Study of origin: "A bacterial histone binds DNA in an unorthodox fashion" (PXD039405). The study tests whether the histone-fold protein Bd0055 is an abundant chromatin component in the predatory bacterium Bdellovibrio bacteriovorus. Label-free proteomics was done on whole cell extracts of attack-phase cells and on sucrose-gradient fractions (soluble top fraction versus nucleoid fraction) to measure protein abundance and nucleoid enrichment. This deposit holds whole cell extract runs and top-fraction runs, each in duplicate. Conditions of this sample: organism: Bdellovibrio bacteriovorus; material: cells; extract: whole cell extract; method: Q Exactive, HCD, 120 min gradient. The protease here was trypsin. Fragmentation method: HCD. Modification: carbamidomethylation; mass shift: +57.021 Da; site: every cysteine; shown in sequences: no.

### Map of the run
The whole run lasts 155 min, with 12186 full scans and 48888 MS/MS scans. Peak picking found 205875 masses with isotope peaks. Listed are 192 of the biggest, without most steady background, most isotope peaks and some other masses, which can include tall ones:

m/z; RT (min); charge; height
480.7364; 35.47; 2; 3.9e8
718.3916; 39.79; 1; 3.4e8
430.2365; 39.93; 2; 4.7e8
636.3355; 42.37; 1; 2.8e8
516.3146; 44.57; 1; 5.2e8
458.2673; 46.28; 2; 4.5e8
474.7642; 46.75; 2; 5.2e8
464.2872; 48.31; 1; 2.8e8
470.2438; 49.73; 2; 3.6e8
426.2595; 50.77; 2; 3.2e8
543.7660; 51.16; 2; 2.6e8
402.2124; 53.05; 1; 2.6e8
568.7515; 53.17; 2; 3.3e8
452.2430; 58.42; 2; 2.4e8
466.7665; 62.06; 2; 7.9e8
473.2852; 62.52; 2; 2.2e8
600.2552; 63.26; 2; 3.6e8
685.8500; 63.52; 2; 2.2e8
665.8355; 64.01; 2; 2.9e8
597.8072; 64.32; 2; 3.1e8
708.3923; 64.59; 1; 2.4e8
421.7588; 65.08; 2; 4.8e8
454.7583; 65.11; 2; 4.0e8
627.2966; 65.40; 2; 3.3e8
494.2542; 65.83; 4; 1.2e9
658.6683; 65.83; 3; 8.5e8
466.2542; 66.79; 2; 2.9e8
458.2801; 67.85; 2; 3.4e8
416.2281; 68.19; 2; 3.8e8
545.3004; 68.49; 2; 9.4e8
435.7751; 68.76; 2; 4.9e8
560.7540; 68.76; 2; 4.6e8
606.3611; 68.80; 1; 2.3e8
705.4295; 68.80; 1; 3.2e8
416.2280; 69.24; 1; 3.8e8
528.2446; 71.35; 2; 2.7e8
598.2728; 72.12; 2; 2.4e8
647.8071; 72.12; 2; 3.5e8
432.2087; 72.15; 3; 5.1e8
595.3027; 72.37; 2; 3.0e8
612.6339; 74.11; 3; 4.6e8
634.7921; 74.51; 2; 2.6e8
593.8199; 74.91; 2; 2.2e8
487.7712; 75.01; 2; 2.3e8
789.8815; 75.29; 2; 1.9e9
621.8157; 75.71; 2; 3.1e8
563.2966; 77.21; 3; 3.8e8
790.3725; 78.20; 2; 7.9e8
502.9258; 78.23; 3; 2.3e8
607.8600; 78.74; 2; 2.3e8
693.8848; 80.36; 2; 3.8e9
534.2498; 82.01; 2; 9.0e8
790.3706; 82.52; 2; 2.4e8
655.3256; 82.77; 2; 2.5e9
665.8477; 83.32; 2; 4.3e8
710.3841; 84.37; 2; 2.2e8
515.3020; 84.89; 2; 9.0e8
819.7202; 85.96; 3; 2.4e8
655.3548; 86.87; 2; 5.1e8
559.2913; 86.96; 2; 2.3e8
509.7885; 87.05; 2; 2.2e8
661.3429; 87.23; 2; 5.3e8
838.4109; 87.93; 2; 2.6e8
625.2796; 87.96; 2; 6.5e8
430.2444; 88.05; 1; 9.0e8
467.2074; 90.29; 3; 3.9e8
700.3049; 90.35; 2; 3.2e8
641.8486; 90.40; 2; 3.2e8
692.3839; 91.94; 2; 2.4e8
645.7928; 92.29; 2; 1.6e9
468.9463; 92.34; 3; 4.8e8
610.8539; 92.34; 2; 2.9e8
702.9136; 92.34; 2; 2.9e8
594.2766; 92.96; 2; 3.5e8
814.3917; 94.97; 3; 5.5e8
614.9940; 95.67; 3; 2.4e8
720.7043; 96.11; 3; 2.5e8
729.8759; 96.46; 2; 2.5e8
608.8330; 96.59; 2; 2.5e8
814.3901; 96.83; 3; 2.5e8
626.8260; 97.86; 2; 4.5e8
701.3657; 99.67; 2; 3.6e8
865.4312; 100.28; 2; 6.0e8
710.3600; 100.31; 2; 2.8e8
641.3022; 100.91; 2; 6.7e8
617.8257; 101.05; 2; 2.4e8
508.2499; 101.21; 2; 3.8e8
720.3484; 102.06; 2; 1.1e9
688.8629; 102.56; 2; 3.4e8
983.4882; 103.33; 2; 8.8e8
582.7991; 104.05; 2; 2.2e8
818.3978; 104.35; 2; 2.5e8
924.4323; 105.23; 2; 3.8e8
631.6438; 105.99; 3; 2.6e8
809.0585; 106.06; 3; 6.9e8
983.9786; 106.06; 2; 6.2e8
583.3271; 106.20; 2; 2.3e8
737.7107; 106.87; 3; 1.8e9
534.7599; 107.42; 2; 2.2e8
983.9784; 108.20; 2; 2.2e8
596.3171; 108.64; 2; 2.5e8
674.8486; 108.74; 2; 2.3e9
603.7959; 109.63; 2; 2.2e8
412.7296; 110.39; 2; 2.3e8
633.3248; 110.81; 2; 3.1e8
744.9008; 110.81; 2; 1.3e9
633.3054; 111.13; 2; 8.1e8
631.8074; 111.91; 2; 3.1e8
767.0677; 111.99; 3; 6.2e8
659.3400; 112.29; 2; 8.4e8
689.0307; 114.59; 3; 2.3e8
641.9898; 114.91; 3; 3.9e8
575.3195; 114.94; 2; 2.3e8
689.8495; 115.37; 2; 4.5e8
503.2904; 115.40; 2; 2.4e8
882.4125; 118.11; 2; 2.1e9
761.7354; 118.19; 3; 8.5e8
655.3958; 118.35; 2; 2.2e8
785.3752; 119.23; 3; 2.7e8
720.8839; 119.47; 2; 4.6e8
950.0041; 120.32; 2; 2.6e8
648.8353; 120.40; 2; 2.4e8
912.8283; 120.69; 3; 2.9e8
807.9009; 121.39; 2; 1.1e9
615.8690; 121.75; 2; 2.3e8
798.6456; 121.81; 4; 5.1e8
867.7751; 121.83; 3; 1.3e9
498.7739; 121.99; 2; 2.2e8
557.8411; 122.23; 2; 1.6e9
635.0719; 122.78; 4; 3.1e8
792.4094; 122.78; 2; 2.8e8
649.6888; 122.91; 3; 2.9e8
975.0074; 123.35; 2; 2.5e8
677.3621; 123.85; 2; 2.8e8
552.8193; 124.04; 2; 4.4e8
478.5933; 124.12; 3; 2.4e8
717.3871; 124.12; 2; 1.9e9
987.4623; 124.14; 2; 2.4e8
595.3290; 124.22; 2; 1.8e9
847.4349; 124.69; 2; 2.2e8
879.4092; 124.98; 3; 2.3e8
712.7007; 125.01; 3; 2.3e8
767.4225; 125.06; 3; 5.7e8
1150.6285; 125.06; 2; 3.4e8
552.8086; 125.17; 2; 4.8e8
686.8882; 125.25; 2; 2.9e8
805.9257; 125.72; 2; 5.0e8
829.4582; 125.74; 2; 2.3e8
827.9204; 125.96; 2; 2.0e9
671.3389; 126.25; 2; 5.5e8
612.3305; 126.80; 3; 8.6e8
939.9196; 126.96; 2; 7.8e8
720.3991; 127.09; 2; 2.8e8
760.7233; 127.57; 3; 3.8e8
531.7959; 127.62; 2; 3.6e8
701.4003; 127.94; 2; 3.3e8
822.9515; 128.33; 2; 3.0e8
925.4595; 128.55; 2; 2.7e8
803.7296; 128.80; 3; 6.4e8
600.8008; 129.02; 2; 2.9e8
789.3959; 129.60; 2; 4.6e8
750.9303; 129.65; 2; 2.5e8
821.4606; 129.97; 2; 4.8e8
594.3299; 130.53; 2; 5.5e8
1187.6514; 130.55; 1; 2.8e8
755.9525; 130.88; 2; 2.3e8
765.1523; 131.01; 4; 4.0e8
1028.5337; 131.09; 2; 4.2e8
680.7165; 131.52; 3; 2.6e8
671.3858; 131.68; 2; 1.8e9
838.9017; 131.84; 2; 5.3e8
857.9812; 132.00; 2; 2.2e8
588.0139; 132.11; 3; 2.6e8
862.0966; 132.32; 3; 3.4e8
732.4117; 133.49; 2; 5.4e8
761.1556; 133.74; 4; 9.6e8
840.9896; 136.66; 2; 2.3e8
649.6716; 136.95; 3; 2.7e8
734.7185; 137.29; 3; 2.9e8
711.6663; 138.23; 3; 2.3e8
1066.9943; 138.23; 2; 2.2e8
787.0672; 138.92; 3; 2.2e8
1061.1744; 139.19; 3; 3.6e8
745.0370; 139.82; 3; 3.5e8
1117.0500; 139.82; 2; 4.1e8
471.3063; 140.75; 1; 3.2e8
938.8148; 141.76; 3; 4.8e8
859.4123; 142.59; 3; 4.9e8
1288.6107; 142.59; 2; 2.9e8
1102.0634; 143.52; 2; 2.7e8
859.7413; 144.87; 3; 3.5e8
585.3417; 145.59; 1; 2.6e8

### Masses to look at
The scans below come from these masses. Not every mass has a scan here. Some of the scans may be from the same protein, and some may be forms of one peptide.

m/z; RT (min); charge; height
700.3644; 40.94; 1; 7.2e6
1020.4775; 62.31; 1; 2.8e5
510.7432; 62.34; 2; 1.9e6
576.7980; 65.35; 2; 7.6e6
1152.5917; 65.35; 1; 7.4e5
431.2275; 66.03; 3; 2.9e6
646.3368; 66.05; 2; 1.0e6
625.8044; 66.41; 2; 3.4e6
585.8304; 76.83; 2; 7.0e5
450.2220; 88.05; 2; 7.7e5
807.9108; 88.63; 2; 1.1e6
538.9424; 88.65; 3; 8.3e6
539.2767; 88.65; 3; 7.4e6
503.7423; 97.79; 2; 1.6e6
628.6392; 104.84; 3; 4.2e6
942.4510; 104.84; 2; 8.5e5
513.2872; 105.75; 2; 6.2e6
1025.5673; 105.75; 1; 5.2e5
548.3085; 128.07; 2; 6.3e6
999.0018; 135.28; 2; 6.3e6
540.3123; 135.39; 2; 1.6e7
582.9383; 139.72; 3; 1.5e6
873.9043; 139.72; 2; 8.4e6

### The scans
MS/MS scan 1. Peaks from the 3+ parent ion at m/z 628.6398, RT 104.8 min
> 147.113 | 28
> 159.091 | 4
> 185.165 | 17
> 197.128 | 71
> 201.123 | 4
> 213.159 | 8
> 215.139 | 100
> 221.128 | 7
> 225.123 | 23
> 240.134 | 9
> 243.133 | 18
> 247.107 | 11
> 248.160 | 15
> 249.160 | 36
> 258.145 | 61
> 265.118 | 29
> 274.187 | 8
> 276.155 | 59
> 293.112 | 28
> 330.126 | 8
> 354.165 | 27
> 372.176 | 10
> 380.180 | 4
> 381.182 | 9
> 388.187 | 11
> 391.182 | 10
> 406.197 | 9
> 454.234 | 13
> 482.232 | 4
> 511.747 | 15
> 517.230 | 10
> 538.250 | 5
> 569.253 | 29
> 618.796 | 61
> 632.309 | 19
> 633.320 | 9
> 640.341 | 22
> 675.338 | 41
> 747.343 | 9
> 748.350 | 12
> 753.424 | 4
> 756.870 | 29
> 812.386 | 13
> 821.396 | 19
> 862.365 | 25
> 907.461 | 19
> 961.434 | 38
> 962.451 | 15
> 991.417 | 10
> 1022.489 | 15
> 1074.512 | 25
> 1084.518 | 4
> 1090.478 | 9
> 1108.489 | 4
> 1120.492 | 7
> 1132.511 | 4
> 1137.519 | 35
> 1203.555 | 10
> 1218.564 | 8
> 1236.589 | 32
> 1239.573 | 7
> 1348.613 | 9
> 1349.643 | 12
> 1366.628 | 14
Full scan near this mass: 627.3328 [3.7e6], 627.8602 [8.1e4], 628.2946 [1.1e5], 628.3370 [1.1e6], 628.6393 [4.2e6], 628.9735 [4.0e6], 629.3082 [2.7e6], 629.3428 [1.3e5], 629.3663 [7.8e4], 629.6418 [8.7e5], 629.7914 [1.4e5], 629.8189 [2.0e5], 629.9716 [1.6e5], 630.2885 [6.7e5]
Peak assignments: y1 at 147.113, y2 at 276.155, y3 at 391.182, y4 at 538.250, y7 at 907.461, y7 2+ at 454.234, y8 at 1022.489, y8 2+ at 511.747, y9 at 1137.519, y10 at 1236.589, y10 2+ at 618.796, y11 2+ at 675.338, y12 2+ at 756.870, y13 2+ at 821.396, b2 at 243.133, b3 at 372.176, y2-H2O at 258.145, y9-NH3 at 1120.492, y10-H2O at 1218.564, y12-NH3 2+ at 748.350, y13-H2O 2+ at 812.386, b2-H2O at 225.123, b3-H2O at 354.165, b4-H2O at 517.230, a2 at 215.139, int. LV-CO at 185.165, int. LV at 213.159, int. EY-CO at 265.118, int. EY at 293.112, int. VDD at 330.126, int. IEY-H2O at 388.187, int. IEY at 406.197
Plausible peptides:
  EIEYLVDDNRVFDEK | 99%
From: Uncharacterized protein (Bd2680, Q6MJT8)

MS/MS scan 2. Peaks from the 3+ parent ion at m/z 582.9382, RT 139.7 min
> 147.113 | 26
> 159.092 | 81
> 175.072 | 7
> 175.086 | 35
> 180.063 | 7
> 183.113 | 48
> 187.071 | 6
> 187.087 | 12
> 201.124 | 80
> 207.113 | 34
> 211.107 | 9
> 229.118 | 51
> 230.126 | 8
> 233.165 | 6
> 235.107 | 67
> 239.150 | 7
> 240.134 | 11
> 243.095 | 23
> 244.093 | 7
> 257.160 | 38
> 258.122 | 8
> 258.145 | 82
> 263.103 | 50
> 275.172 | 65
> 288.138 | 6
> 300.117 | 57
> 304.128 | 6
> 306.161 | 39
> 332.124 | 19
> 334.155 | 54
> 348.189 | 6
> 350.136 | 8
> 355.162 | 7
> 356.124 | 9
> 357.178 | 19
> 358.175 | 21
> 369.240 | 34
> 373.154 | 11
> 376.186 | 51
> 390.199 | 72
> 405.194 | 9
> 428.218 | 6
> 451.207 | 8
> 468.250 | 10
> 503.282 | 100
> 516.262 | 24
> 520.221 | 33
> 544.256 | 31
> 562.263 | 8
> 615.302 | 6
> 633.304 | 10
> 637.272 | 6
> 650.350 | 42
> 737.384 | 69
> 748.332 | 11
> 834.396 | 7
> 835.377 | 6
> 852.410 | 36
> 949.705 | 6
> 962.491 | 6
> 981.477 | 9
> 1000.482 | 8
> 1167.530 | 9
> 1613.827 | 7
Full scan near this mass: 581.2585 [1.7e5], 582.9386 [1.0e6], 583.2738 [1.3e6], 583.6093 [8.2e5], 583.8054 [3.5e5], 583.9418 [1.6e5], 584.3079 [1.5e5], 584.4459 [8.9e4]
Peak assignments: y1 at 147.113, y2 at 275.172, y3 at 390.199, y4 at 503.282, y5 at 650.350, y6 at 737.384, y7 at 852.410, b2 at 229.118, b3 at 376.186, b4 at 562.263, b5 at 633.304, b6 at 748.332, y2-H2O at 257.160, y2-NH3 at 258.145, y3-NH3 2+ at 187.087, y7-H2O at 834.396, y7-NH3 at 835.377, y10-H2O at 1167.530, b2-H2O at 211.107, b3-H2O at 358.175, b4-H2O at 544.256, a2 at 201.124, a3 at 348.189, int. AD at 187.071, int. SF-CO at 207.113, int. SF at 235.107, int. DQ at 244.093, int. WA at 258.122, int. DF at 263.103, int. FW-CO at 306.161, int. FDS-H2O at 332.124, int. FW at 334.155, int. FDS at 350.136, int. LDQ at 357.178, int. FWA at 405.194, int. FWAD at 520.221, imm W at 159.092
Plausible peptides:
  EVFWADFDSFLDQK | 99%
From: Uncharacterized protein (Bd2680, Q6MJT8)

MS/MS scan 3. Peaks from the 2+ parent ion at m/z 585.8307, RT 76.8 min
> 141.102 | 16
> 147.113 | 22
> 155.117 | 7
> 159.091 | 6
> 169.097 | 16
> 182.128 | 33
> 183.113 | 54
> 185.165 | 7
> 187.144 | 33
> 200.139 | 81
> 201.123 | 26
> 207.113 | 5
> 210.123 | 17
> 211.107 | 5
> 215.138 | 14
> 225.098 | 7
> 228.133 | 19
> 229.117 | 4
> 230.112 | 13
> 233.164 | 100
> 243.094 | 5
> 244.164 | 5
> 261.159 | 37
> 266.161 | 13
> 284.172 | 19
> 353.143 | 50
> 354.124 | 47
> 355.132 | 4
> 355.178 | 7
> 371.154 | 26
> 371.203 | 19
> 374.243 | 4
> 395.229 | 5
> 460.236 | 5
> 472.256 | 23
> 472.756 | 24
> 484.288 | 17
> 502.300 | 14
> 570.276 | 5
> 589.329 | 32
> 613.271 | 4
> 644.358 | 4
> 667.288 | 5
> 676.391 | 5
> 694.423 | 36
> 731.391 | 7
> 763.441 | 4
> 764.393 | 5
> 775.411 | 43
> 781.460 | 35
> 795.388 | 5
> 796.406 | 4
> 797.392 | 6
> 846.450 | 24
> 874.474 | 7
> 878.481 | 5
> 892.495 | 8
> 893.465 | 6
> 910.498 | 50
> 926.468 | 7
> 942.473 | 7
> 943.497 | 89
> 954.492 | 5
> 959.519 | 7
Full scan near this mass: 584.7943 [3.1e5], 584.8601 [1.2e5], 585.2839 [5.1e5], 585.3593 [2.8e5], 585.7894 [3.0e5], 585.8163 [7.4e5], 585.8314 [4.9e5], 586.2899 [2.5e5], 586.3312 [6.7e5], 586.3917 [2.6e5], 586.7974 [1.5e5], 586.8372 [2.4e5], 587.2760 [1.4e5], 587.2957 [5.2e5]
Peak assignments: y1 at 147.113, y2 at 284.172, y3 at 371.203, y4 at 484.288, y6 at 694.423, y7 at 781.460, y8 at 910.498, b2 at 261.159, y2-H2O at 266.161, y7-H2O at 763.441, y8-H2O at 892.495, y8-NH3 at 893.465, a2 at 233.164
Plausible peptides:
  FLESPILSHK | 99%
From: Uncharacterized protein (Bd2680, Q6MJT8)
Probably mixed in: QVPAWSQNLK (2+), giving b2 at 228.133, y4 at 502.300, y5 at 589.329, y6 at 775.411, b7 at 797.392, y7 at 846.450, y8 at 943.497

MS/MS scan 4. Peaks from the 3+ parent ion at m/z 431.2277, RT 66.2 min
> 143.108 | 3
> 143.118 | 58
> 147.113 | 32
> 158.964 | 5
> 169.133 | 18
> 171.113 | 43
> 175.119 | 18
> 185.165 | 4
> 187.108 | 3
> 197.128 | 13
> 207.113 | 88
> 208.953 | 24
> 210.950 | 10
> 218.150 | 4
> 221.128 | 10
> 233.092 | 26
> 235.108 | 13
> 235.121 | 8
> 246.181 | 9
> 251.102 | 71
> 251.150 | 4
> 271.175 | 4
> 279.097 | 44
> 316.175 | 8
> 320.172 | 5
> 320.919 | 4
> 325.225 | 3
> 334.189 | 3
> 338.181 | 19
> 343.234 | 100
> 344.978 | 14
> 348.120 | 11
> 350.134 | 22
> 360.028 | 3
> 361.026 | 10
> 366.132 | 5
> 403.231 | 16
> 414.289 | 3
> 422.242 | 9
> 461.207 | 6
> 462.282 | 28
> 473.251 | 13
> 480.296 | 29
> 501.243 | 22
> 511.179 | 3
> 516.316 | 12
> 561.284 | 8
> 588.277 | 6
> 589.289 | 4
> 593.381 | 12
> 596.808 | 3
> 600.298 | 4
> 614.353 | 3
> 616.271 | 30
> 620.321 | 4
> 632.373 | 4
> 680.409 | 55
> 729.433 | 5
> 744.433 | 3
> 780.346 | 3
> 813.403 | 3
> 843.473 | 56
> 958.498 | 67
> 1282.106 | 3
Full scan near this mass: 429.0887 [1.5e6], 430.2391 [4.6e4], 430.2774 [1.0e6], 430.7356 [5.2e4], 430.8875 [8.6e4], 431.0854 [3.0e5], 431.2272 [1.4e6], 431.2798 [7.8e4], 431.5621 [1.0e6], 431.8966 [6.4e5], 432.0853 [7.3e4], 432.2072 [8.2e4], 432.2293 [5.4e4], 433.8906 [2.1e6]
Peak assignments: y1 at 147.113, y2 at 246.181, y3 at 343.234, y4 at 480.296, y5 at 593.381, y6 at 680.409, y7 at 843.473, y7 2+ at 422.242, y8 at 958.498, y8 3+ at 320.172, y9 2+ at 561.284, y10 2+ at 596.808, b2 at 171.113, y3-H2O at 325.225, y4-H2O at 462.282, a2 at 143.118, int. PV-CO at 169.133, int. PV at 197.128, int. AY-CO at 207.113, int. YS-H2O at 233.092, int. AY at 235.108, int. HP at 235.121, int. YS at 251.102, int. IH at 251.150, int. YD at 279.097, int. HPV at 334.189, int. SIH at 338.181, int. DYS-H2O at 348.120, int. AYD at 350.134, int. DYS at 366.132, int. YSIH at 501.243
Plausible peptides:
  VAYDYSIHPVK | 99%
From: Uncharacterized protein (Bd2680, Q6MJT8)

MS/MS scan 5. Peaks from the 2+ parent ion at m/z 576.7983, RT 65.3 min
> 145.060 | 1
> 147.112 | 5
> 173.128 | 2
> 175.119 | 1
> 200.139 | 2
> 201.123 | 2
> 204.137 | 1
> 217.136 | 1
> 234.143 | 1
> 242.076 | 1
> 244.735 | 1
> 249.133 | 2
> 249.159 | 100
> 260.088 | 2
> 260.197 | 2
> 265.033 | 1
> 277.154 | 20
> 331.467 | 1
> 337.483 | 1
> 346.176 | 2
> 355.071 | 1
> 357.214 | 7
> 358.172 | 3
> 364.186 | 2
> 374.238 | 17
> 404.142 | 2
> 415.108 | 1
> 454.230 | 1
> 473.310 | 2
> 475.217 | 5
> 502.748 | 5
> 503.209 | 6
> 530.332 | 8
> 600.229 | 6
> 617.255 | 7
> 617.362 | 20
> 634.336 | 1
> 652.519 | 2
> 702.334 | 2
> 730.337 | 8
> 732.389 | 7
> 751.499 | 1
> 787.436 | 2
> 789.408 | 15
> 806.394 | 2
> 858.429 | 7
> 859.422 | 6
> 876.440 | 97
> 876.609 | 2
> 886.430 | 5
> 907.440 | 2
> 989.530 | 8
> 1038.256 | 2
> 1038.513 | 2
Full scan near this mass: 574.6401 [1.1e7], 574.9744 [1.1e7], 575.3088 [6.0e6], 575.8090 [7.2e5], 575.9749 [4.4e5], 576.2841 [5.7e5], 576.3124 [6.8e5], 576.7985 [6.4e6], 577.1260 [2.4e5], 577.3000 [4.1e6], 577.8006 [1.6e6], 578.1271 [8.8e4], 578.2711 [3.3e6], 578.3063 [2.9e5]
Peak assignments: y1 at 147.112, y2 at 260.197, y3 at 374.238, y4 at 473.310, y5 at 530.332, y6 at 617.362, y7 at 732.389, y8 at 789.408, y9 at 876.440, y10 at 989.530, b2 at 277.154, b3 at 364.186, y3-NH3 at 357.214, y9-H2O at 858.429, y9-NH3 at 859.422, b3-H2O at 346.176, a2 at 249.159, int. SG at 145.060, int. LS-CO at 173.128, int. LS at 201.123, int. SGD-H2O at 242.076, int. SGD at 260.088, int. SGVN at 358.172
Plausible peptides:
  YLSGDSGVNIK | 99%
From: Uncharacterized protein (Bd2680, Q6MJT8)

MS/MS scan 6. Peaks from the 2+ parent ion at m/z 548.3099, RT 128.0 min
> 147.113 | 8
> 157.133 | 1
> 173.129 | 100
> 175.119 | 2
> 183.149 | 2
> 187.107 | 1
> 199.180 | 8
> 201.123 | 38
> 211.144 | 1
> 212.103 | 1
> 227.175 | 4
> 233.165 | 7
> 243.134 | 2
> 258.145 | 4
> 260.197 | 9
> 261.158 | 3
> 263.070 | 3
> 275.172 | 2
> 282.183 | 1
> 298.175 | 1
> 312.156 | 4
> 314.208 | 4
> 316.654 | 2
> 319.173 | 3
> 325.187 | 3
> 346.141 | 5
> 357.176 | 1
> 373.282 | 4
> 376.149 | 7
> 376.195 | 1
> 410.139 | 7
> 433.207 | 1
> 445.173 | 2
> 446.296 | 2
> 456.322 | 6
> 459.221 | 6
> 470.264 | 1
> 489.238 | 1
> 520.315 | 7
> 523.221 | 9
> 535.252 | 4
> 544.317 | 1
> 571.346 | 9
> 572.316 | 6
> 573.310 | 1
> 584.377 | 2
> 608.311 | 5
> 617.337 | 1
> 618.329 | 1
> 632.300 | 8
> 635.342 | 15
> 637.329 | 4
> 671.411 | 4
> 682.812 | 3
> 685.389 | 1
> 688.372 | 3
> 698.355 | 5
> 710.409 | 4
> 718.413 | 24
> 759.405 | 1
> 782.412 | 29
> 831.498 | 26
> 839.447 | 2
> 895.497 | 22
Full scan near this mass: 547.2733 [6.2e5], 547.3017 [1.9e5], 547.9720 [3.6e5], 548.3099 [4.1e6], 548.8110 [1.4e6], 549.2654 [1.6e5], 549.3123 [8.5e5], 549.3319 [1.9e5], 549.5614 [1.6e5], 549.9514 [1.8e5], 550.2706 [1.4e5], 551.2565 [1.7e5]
Peak assignments: y1 at 147.113, y2 at 260.197, y3 at 373.282, y4 at 520.315, y5 at 635.342, y6 at 782.412, y7 at 895.497, b2 at 201.123, b3 at 314.208, y5-CH4SO at 571.346, y5-H2O at 617.337, y6-CH4SO at 718.413, y7-CH4SO at 831.498, a2 at 173.129, int. LF-CO at 233.165, int. LF at 261.158, int. DM(+15.99) at 263.070, int. FDM(+15.99) at 410.139, int. DM(+15.99)LL at 489.238, int. LFDM(+15.99) at 523.221
Plausible peptides:
  SLLFDM(+15.99)LLK | 99%
From: Uncharacterized protein (Bd2680, Q6MJT8)
Probably mixed in: LIENFAIEYTSVLK (3+), giving b2 at 227.175, y4 at 446.296, b4 at 470.264, y6 at 710.409, y7 at 839.447

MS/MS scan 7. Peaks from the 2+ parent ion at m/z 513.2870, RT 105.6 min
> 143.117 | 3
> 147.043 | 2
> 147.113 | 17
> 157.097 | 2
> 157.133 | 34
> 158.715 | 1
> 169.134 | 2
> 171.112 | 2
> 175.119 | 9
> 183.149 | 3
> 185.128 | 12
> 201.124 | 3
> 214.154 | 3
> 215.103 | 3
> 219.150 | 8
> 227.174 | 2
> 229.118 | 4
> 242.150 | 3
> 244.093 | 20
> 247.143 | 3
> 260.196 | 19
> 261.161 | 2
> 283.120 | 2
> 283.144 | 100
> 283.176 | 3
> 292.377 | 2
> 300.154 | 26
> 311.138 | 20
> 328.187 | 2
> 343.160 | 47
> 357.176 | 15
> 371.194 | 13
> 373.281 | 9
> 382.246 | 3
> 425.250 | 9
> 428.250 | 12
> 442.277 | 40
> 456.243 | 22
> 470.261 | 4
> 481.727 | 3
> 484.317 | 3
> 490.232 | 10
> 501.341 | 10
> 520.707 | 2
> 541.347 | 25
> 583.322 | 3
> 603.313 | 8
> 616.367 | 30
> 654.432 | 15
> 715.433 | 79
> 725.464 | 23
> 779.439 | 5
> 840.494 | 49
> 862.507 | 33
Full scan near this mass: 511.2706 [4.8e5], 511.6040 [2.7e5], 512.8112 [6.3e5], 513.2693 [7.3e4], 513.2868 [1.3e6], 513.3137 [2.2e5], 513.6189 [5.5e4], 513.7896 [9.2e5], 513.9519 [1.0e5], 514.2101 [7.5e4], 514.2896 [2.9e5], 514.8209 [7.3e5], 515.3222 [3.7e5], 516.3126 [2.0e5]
Peak assignments: y1 at 147.113, y2 at 260.196, y3 at 373.281, y4 at 501.341, y5 at 616.367, y6 at 715.433, y7 at 862.507, b2 at 311.138, y4-NH3 at 484.317, a2 at 283.144, int. QI-CO at 214.154, int. VD at 215.103, int. FV-CO at 219.150, int. II at 227.174, int. QI at 242.150, int. DQ at 244.093, int. FV at 247.143, int. VDQ at 343.160, int. DQI at 357.176, int. VDQI at 456.243, int. DQII at 470.261, int. FVDQ at 490.232
Plausible peptides:
  YFVDQIIK | 99%
From: Uncharacterized protein (Bd2680, Q6MJT8)

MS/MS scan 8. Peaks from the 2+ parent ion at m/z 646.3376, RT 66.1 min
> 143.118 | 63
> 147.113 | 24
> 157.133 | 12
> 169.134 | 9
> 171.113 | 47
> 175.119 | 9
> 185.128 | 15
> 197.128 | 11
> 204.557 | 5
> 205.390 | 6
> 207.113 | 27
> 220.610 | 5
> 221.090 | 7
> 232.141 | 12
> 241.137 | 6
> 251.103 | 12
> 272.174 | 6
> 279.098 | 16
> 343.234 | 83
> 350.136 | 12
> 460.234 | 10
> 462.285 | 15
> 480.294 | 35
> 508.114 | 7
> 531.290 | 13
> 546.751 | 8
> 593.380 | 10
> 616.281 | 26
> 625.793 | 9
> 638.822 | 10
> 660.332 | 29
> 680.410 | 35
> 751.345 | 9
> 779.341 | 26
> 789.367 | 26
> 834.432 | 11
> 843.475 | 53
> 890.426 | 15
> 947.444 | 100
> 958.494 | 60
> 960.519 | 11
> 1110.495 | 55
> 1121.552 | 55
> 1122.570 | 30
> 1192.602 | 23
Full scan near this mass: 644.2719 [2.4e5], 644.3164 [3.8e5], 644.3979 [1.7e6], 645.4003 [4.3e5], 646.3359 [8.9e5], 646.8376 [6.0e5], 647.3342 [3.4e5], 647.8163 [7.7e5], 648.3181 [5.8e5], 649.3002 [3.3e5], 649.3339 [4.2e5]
Same neutral mass as scan 4, at another charge and at about the same time. Recurring here: that scan's b2, y1, y3, y4, y5, y6, y7 and y8.
Peak assignments: y1 at 147.113, y3 at 343.234, y4 at 480.294, y5 at 593.380, y6 at 680.410, y7 at 843.475, y8 at 958.494, y9 at 1121.552, y10 at 1192.602, b2 at 171.113, y4-H2O at 462.285, a2 at 143.118, int. PV-CO at 169.134, int. PV at 197.128, int. YS at 251.103, int. YD at 279.098, int. AYD at 350.136
Plausible peptides:
  VAYDYSIHPVK | 99%
From: Uncharacterized protein (Bd2680, Q6MJT8)

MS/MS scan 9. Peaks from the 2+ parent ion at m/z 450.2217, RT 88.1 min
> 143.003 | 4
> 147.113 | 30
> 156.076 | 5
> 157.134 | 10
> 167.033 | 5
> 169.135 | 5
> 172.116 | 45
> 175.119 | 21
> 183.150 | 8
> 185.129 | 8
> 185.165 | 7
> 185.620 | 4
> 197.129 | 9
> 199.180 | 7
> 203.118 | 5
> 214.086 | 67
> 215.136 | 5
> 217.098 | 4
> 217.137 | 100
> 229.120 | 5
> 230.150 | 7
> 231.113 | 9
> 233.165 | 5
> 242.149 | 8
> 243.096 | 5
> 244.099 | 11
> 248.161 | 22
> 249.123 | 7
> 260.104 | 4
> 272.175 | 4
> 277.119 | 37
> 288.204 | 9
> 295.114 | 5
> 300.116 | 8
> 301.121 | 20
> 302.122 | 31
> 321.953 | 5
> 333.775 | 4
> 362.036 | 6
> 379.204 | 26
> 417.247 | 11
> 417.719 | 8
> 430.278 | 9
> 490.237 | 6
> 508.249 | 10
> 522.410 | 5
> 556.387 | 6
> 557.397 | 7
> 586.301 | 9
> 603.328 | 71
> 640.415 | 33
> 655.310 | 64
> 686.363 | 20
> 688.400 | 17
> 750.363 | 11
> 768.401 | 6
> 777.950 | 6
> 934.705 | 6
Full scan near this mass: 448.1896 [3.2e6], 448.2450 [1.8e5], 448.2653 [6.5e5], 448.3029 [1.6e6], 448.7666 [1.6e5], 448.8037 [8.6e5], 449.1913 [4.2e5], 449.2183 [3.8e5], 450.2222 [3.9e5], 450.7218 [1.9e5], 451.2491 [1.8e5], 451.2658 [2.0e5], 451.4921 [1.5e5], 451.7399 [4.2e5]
Peak assignments: y1 at 147.113, y2 at 248.161, y3 at 379.204, y4 at 508.249, y5 at 655.310, y6 at 768.401, y2-H2O at 230.150, y4-H2O at 490.237, a2 at 217.137
Plausible peptides:
  MIFEMTK | 99%
From: Uncharacterized protein (Bd2680, Q6MJT8)

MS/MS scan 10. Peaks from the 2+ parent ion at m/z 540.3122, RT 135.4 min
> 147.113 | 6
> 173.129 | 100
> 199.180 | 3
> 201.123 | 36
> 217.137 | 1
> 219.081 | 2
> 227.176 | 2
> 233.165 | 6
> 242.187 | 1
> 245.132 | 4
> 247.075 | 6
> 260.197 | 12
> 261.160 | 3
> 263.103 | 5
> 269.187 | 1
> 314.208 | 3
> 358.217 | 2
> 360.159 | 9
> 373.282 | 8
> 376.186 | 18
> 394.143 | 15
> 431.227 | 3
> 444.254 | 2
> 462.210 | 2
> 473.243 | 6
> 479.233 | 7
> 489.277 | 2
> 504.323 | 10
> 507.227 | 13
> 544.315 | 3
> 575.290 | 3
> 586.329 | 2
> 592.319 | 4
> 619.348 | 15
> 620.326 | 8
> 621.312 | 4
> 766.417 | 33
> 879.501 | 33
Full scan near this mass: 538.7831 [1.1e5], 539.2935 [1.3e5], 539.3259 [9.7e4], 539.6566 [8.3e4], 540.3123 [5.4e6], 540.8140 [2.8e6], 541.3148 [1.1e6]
Compared with scan 6, this peptide measures about 16.00 Da lighter. The peaks in common include scan 6's b2, b3, y1, y2 and y3. Shifted by that mass: scan 6's y4 to 504.323, y5 to 619.348, y6 to 766.417, y7 to 879.501.
Peak assignments: y1 at 147.113, y2 at 260.197, y3 at 373.282, y4 at 504.323, y5 at 619.348, y6 at 766.417, y7 at 879.501, b2 at 201.123, b3 at 314.208, y2-H2O at 242.187, a2 at 173.129, int. LL-CO at 199.180, int. ML-CO at 217.137, int. DM-CO at 219.081, int. LL at 227.176, int. LF-CO at 233.165, int. ML at 245.132, int. DM at 247.075, int. LF at 261.160, int. FD at 263.103, int. MLL at 358.217, int. DML at 360.159, int. LFD at 376.186, int. FDM at 394.143, int. DMLL at 473.243, int. LFDM at 507.227
Plausible peptides:
  SLLFDMLLK | 99%
From: Uncharacterized protein (Bd2680, Q6MJT8)

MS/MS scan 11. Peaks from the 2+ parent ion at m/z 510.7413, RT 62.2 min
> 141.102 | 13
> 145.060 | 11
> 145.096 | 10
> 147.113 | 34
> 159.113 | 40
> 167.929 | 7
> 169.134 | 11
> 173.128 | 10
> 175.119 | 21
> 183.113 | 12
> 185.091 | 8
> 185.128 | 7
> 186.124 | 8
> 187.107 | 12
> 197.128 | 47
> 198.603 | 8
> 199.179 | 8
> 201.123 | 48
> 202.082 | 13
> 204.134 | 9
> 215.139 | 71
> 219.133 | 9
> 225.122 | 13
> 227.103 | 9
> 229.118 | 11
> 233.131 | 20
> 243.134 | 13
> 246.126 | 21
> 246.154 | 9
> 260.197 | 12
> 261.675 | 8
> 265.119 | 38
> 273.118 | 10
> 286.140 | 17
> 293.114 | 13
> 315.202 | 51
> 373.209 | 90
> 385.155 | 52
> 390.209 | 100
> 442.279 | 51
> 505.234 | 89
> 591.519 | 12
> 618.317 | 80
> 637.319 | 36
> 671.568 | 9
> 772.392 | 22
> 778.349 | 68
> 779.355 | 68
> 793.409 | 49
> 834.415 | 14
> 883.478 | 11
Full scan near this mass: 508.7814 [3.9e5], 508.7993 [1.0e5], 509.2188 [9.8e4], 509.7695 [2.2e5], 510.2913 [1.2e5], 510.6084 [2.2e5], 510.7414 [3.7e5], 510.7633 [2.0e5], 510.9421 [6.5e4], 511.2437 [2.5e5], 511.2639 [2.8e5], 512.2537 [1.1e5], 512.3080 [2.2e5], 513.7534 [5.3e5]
Peak assignments: y1 at 175.119, y2 at 246.154, y4 at 390.209, y5 at 505.234, y6 at 618.317, y7 at 778.349, b2 at 243.134, b2-H2O at 225.122, b3-H2O at 385.155, a2 at 215.139, int. LDG at 286.140, y7 M+1 at 779.355
Plausible peptides:
  ELCLDGSAR | 99%
From: Uncharacterized protein (Bd2680, Q6MJT8)

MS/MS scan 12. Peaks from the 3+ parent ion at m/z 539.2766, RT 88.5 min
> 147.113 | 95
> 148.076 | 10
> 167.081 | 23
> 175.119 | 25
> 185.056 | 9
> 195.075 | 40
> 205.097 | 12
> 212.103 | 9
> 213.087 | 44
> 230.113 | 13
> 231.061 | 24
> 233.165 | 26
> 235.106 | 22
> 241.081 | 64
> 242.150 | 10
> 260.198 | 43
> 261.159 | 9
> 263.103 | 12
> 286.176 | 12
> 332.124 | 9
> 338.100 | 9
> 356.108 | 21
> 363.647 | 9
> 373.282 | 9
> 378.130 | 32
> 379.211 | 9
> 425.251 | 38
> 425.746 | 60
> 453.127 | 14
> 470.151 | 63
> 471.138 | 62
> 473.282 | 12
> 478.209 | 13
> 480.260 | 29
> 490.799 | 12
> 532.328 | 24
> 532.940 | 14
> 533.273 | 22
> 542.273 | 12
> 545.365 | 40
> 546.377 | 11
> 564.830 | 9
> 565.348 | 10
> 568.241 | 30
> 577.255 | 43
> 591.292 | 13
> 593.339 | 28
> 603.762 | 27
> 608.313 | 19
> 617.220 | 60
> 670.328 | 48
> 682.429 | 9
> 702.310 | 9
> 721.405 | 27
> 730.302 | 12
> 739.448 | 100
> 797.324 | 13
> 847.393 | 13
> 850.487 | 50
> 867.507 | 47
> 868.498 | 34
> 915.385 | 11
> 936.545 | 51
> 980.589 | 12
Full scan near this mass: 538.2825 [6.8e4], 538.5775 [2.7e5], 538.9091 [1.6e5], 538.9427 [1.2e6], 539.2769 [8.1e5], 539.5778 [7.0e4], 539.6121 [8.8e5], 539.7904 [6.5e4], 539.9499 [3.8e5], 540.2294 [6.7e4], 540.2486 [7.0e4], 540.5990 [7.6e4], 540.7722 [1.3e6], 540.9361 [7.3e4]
Peak assignments: y1 at 147.113, y2 at 260.198, y3 at 373.282, y5 at 545.365, y6 at 682.429, y7 at 739.448, y8 at 867.507, y9 at 980.589, y9 2+ at 490.799, y8-NH3 at 850.487, y8-H2O 2+ at 425.251, y8-NH3 2+ at 425.746, b2-NH3 at 241.081, b3-NH3 at 356.108, b4-H2O at 470.151, b4-NH3 at 471.138, b5-H2O at 617.220, b6-H2O at 730.302, b8-H2O at 915.385, b10-H2O 2+ at 577.255, a2 at 230.113, precursor-H2O 3+ at 532.940, precursor-NH3 3+ at 533.273, int. DD at 231.061, int. FI-CO at 233.165, int. DF-CO at 235.106, int. IQ at 242.150, int. FI at 261.159, int. DF at 263.103, int. TAL at 286.176, int. DDF at 378.130
Plausible peptides:
  QEDDFIQGHTALLK with an M+1 precursor | 99%
From: Uncharacterized protein (Bd2680, Q6MJT8)

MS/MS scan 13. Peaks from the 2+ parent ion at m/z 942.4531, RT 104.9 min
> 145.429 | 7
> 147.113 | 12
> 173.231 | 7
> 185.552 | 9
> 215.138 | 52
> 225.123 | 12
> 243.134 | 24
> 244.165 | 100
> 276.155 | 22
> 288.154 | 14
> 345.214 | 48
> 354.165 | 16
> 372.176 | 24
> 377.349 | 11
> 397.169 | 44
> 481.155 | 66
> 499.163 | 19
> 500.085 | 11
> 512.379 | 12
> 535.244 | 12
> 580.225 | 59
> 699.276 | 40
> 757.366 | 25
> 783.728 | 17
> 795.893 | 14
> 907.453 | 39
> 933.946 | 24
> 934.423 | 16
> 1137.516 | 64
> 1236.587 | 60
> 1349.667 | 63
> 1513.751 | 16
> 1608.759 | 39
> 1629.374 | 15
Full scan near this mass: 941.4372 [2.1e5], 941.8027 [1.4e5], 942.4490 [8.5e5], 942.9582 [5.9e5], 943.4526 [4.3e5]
The same neutral mass as scan 1, at another charge and at about the same time. Recurring here: scan 1's b2, b3, y1, y2, y9 and y10.
Peak assignments: y1 at 147.113, y2 at 276.155, y9 at 1137.516, y10 at 1236.587, y11 at 1349.667, b2 at 243.134, b3 at 372.176, b4 at 535.244, b13 at 1608.759, b2-H2O at 225.123, b3-H2O at 354.165, a2 at 215.138, precursor-NH3 2+ at 933.946
Plausible peptides:
  EIEYLVDDNRVFDEK | 99%
From: Uncharacterized protein (Bd2680, Q6MJT8)

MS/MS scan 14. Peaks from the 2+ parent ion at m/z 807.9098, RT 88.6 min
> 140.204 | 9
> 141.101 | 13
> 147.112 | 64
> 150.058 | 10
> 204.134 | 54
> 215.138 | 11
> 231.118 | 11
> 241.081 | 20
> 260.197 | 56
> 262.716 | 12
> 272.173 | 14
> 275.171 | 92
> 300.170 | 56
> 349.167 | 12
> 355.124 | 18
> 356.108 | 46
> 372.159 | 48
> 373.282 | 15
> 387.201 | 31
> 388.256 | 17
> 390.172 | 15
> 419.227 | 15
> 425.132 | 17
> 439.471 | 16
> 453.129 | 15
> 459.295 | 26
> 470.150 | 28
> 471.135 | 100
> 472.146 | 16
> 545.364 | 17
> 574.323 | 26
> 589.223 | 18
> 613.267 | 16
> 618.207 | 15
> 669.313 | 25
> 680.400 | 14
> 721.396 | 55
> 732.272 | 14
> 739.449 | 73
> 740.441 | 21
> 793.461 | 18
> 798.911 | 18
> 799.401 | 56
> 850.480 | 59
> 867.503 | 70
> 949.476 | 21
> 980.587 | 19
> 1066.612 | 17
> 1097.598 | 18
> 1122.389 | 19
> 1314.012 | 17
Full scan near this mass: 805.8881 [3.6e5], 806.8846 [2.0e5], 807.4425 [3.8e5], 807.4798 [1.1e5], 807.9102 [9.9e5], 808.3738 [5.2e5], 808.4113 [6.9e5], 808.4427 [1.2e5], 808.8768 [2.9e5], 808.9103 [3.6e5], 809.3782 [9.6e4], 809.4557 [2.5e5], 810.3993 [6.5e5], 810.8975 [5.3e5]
Peak assignments: y1 at 147.112, y2 at 260.197, y3 at 373.282, y5 at 545.364, y7 at 739.449, y8 at 867.503, y9 at 980.587, y8-NH3 at 850.480, b2-NH3 at 241.081, b3-H2O at 355.124, b3-NH3 at 356.108, b4-H2O at 470.150, b4-NH3 at 471.135, b5-NH3 at 618.207, b12-H2O 2+ at 669.313, precursor-H2O 2+ at 798.911, precursor-NH3 2+ at 799.401
Plausible peptides:
  QEDDFIQGHTALLK | 99%
From: Uncharacterized protein (Bd2680, Q6MJT8)

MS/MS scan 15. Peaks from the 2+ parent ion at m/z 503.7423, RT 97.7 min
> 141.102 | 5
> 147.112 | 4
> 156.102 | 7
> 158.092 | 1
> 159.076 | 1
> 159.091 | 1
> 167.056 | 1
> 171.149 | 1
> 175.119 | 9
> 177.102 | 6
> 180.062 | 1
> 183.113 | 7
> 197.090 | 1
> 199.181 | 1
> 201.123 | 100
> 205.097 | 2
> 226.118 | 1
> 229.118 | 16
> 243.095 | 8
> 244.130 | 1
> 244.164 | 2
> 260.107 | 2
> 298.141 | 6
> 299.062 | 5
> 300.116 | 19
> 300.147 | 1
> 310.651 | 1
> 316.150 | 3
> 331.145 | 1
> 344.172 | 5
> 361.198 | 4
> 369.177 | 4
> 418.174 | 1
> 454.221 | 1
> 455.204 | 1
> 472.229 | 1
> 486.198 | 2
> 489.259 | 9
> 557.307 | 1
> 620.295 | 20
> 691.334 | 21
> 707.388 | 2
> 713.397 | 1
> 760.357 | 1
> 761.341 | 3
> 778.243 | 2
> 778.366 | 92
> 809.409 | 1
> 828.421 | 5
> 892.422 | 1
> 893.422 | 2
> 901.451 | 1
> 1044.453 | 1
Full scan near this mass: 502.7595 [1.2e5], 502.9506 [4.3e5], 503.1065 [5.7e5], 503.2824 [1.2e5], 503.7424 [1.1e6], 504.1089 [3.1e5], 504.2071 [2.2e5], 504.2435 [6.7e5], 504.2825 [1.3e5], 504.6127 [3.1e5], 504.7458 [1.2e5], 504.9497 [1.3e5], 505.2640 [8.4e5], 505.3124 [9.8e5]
Peak assignments: y1 at 175.119, y2 at 361.198, y3 at 489.259, y4 at 620.295, y4 2+ at 310.651, y5 at 691.334, y6 at 778.366, b2 at 229.118, b3 at 316.150, y1-NH3 at 158.092, y2-NH3 at 344.172, y3-NH3 at 472.229, y6-H2O at 760.357, y6-NH3 at 761.341, b3-H2O at 298.141, b4-H2O at 369.177, a2 at 201.123, int. SA at 159.076, int. MQ at 260.107, int. AMQ at 331.145, int. SAMQ at 418.174, imm W at 159.091
Plausible peptides:
  DISAMQWR | 99%
From: Uncharacterized protein (Bd2680, Q6MJT8)

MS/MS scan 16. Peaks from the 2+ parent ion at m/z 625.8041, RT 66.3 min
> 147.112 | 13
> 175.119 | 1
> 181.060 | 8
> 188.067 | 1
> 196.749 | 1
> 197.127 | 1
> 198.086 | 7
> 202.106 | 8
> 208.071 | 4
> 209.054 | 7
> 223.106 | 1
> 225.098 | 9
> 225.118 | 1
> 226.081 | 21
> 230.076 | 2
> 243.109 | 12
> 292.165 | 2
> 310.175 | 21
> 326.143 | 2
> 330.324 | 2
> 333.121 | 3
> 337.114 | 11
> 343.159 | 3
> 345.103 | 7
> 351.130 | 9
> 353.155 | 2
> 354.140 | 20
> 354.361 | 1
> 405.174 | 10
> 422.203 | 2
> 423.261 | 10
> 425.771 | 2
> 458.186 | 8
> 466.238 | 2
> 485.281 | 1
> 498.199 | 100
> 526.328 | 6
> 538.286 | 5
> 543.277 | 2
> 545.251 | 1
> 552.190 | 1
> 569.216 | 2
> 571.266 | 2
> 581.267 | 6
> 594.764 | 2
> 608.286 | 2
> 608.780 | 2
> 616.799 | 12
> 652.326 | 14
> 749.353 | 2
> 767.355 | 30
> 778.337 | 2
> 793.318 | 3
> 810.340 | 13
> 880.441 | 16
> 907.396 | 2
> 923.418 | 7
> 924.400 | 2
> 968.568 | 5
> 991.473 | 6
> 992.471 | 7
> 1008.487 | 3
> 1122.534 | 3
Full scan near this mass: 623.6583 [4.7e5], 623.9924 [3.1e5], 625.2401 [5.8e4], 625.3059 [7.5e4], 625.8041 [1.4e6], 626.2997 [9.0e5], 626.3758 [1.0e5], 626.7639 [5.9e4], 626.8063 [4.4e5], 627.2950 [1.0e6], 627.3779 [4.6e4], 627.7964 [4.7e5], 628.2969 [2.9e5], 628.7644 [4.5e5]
Peak assignments: y1 at 147.112, y2 at 310.175, y3 at 423.261, y4 at 538.286, y5 at 652.326, y6 at 767.355, y7 at 880.441, y8 at 1008.487, y9 at 1122.534, b2 at 243.109, y2-H2O at 292.165, y6-H2O at 749.353, y8-NH3 at 991.473, b2-H2O at 225.098, b2-NH3 at 226.081, b3-H2O at 353.155, b3-NH3 at 354.140, b4-H2O at 466.238, b5-H2O at 581.267, b7-H2O at 810.340, b8-H2O at 923.418, b8-NH3 at 924.400, precursor-H2O 2+ at 616.799, int. DN at 230.076, int. LDN at 343.159, int. DND at 345.103, int. LDND at 458.186, y8-NH3 M+1 at 992.471
Plausible peptides:
  QNQLDNDLYK | 99%
From: Uncharacterized protein (Bd2680, Q6MJT8)

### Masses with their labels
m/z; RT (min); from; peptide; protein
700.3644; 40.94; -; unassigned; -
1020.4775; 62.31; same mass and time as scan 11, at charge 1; ELCLDGSAR; Uncharacterized protein (Q6MJT8)
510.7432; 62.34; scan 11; ELCLDGSAR; Uncharacterized protein (Q6MJT8)
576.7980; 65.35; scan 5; YLSGDSGVNIK; Uncharacterized protein (Q6MJT8)
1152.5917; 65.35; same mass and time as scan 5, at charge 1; YLSGDSGVNIK; Uncharacterized protein (Q6MJT8)
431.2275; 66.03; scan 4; VAYDYSIHPVK; Uncharacterized protein (Q6MJT8)
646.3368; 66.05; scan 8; VAYDYSIHPVK; Uncharacterized protein (Q6MJT8)
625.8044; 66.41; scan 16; QNQLDNDLYK; Uncharacterized protein (Q6MJT8)
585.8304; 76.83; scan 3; FLESPILSHK; Uncharacterized protein (Q6MJT8)
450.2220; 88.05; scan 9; MIFEMTK; Uncharacterized protein (Q6MJT8)
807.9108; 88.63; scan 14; QEDDFIQGHTALLK; Uncharacterized protein (Q6MJT8)
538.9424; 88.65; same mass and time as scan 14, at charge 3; QEDDFIQGHTALLK; Uncharacterized protein (Q6MJT8)
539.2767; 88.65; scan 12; QEDDFIQGHTALLK with an M+1 precursor; Uncharacterized protein (Q6MJT8)
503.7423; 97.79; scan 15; DISAMQWR; Uncharacterized protein (Q6MJT8)
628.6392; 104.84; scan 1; EIEYLVDDNRVFDEK; Uncharacterized protein (Q6MJT8)
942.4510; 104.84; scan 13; EIEYLVDDNRVFDEK; Uncharacterized protein (Q6MJT8)
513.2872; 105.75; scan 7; YFVDQIIK; Uncharacterized protein (Q6MJT8)
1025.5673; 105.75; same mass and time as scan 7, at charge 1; YFVDQIIK; Uncharacterized protein (Q6MJT8)
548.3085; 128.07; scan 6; SLLFDM(+15.99)LLK; Uncharacterized protein (Q6MJT8)
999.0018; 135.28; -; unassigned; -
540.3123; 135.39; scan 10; SLLFDMLLK; Uncharacterized protein (Q6MJT8)
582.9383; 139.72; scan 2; EVFWADFDSFLDQK; Uncharacterized protein (Q6MJT8)
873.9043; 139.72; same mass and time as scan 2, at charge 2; EVFWADFDSFLDQK; Uncharacterized protein (Q6MJT8)

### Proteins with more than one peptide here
- Scans 1, 2, 3, 4, 5, 6, 7, 8, 9, 10, 11, 12, 13, 14, 15 and 16: 12 peptides of Uncharacterized protein (Bd2680, Q6MJT8). These scans cover residues 662-671, 706-716, 721-728, 753-762, 811-819, 839-862, 909-916, 932-956, 961-974 and 976-982 of its 1572 residues.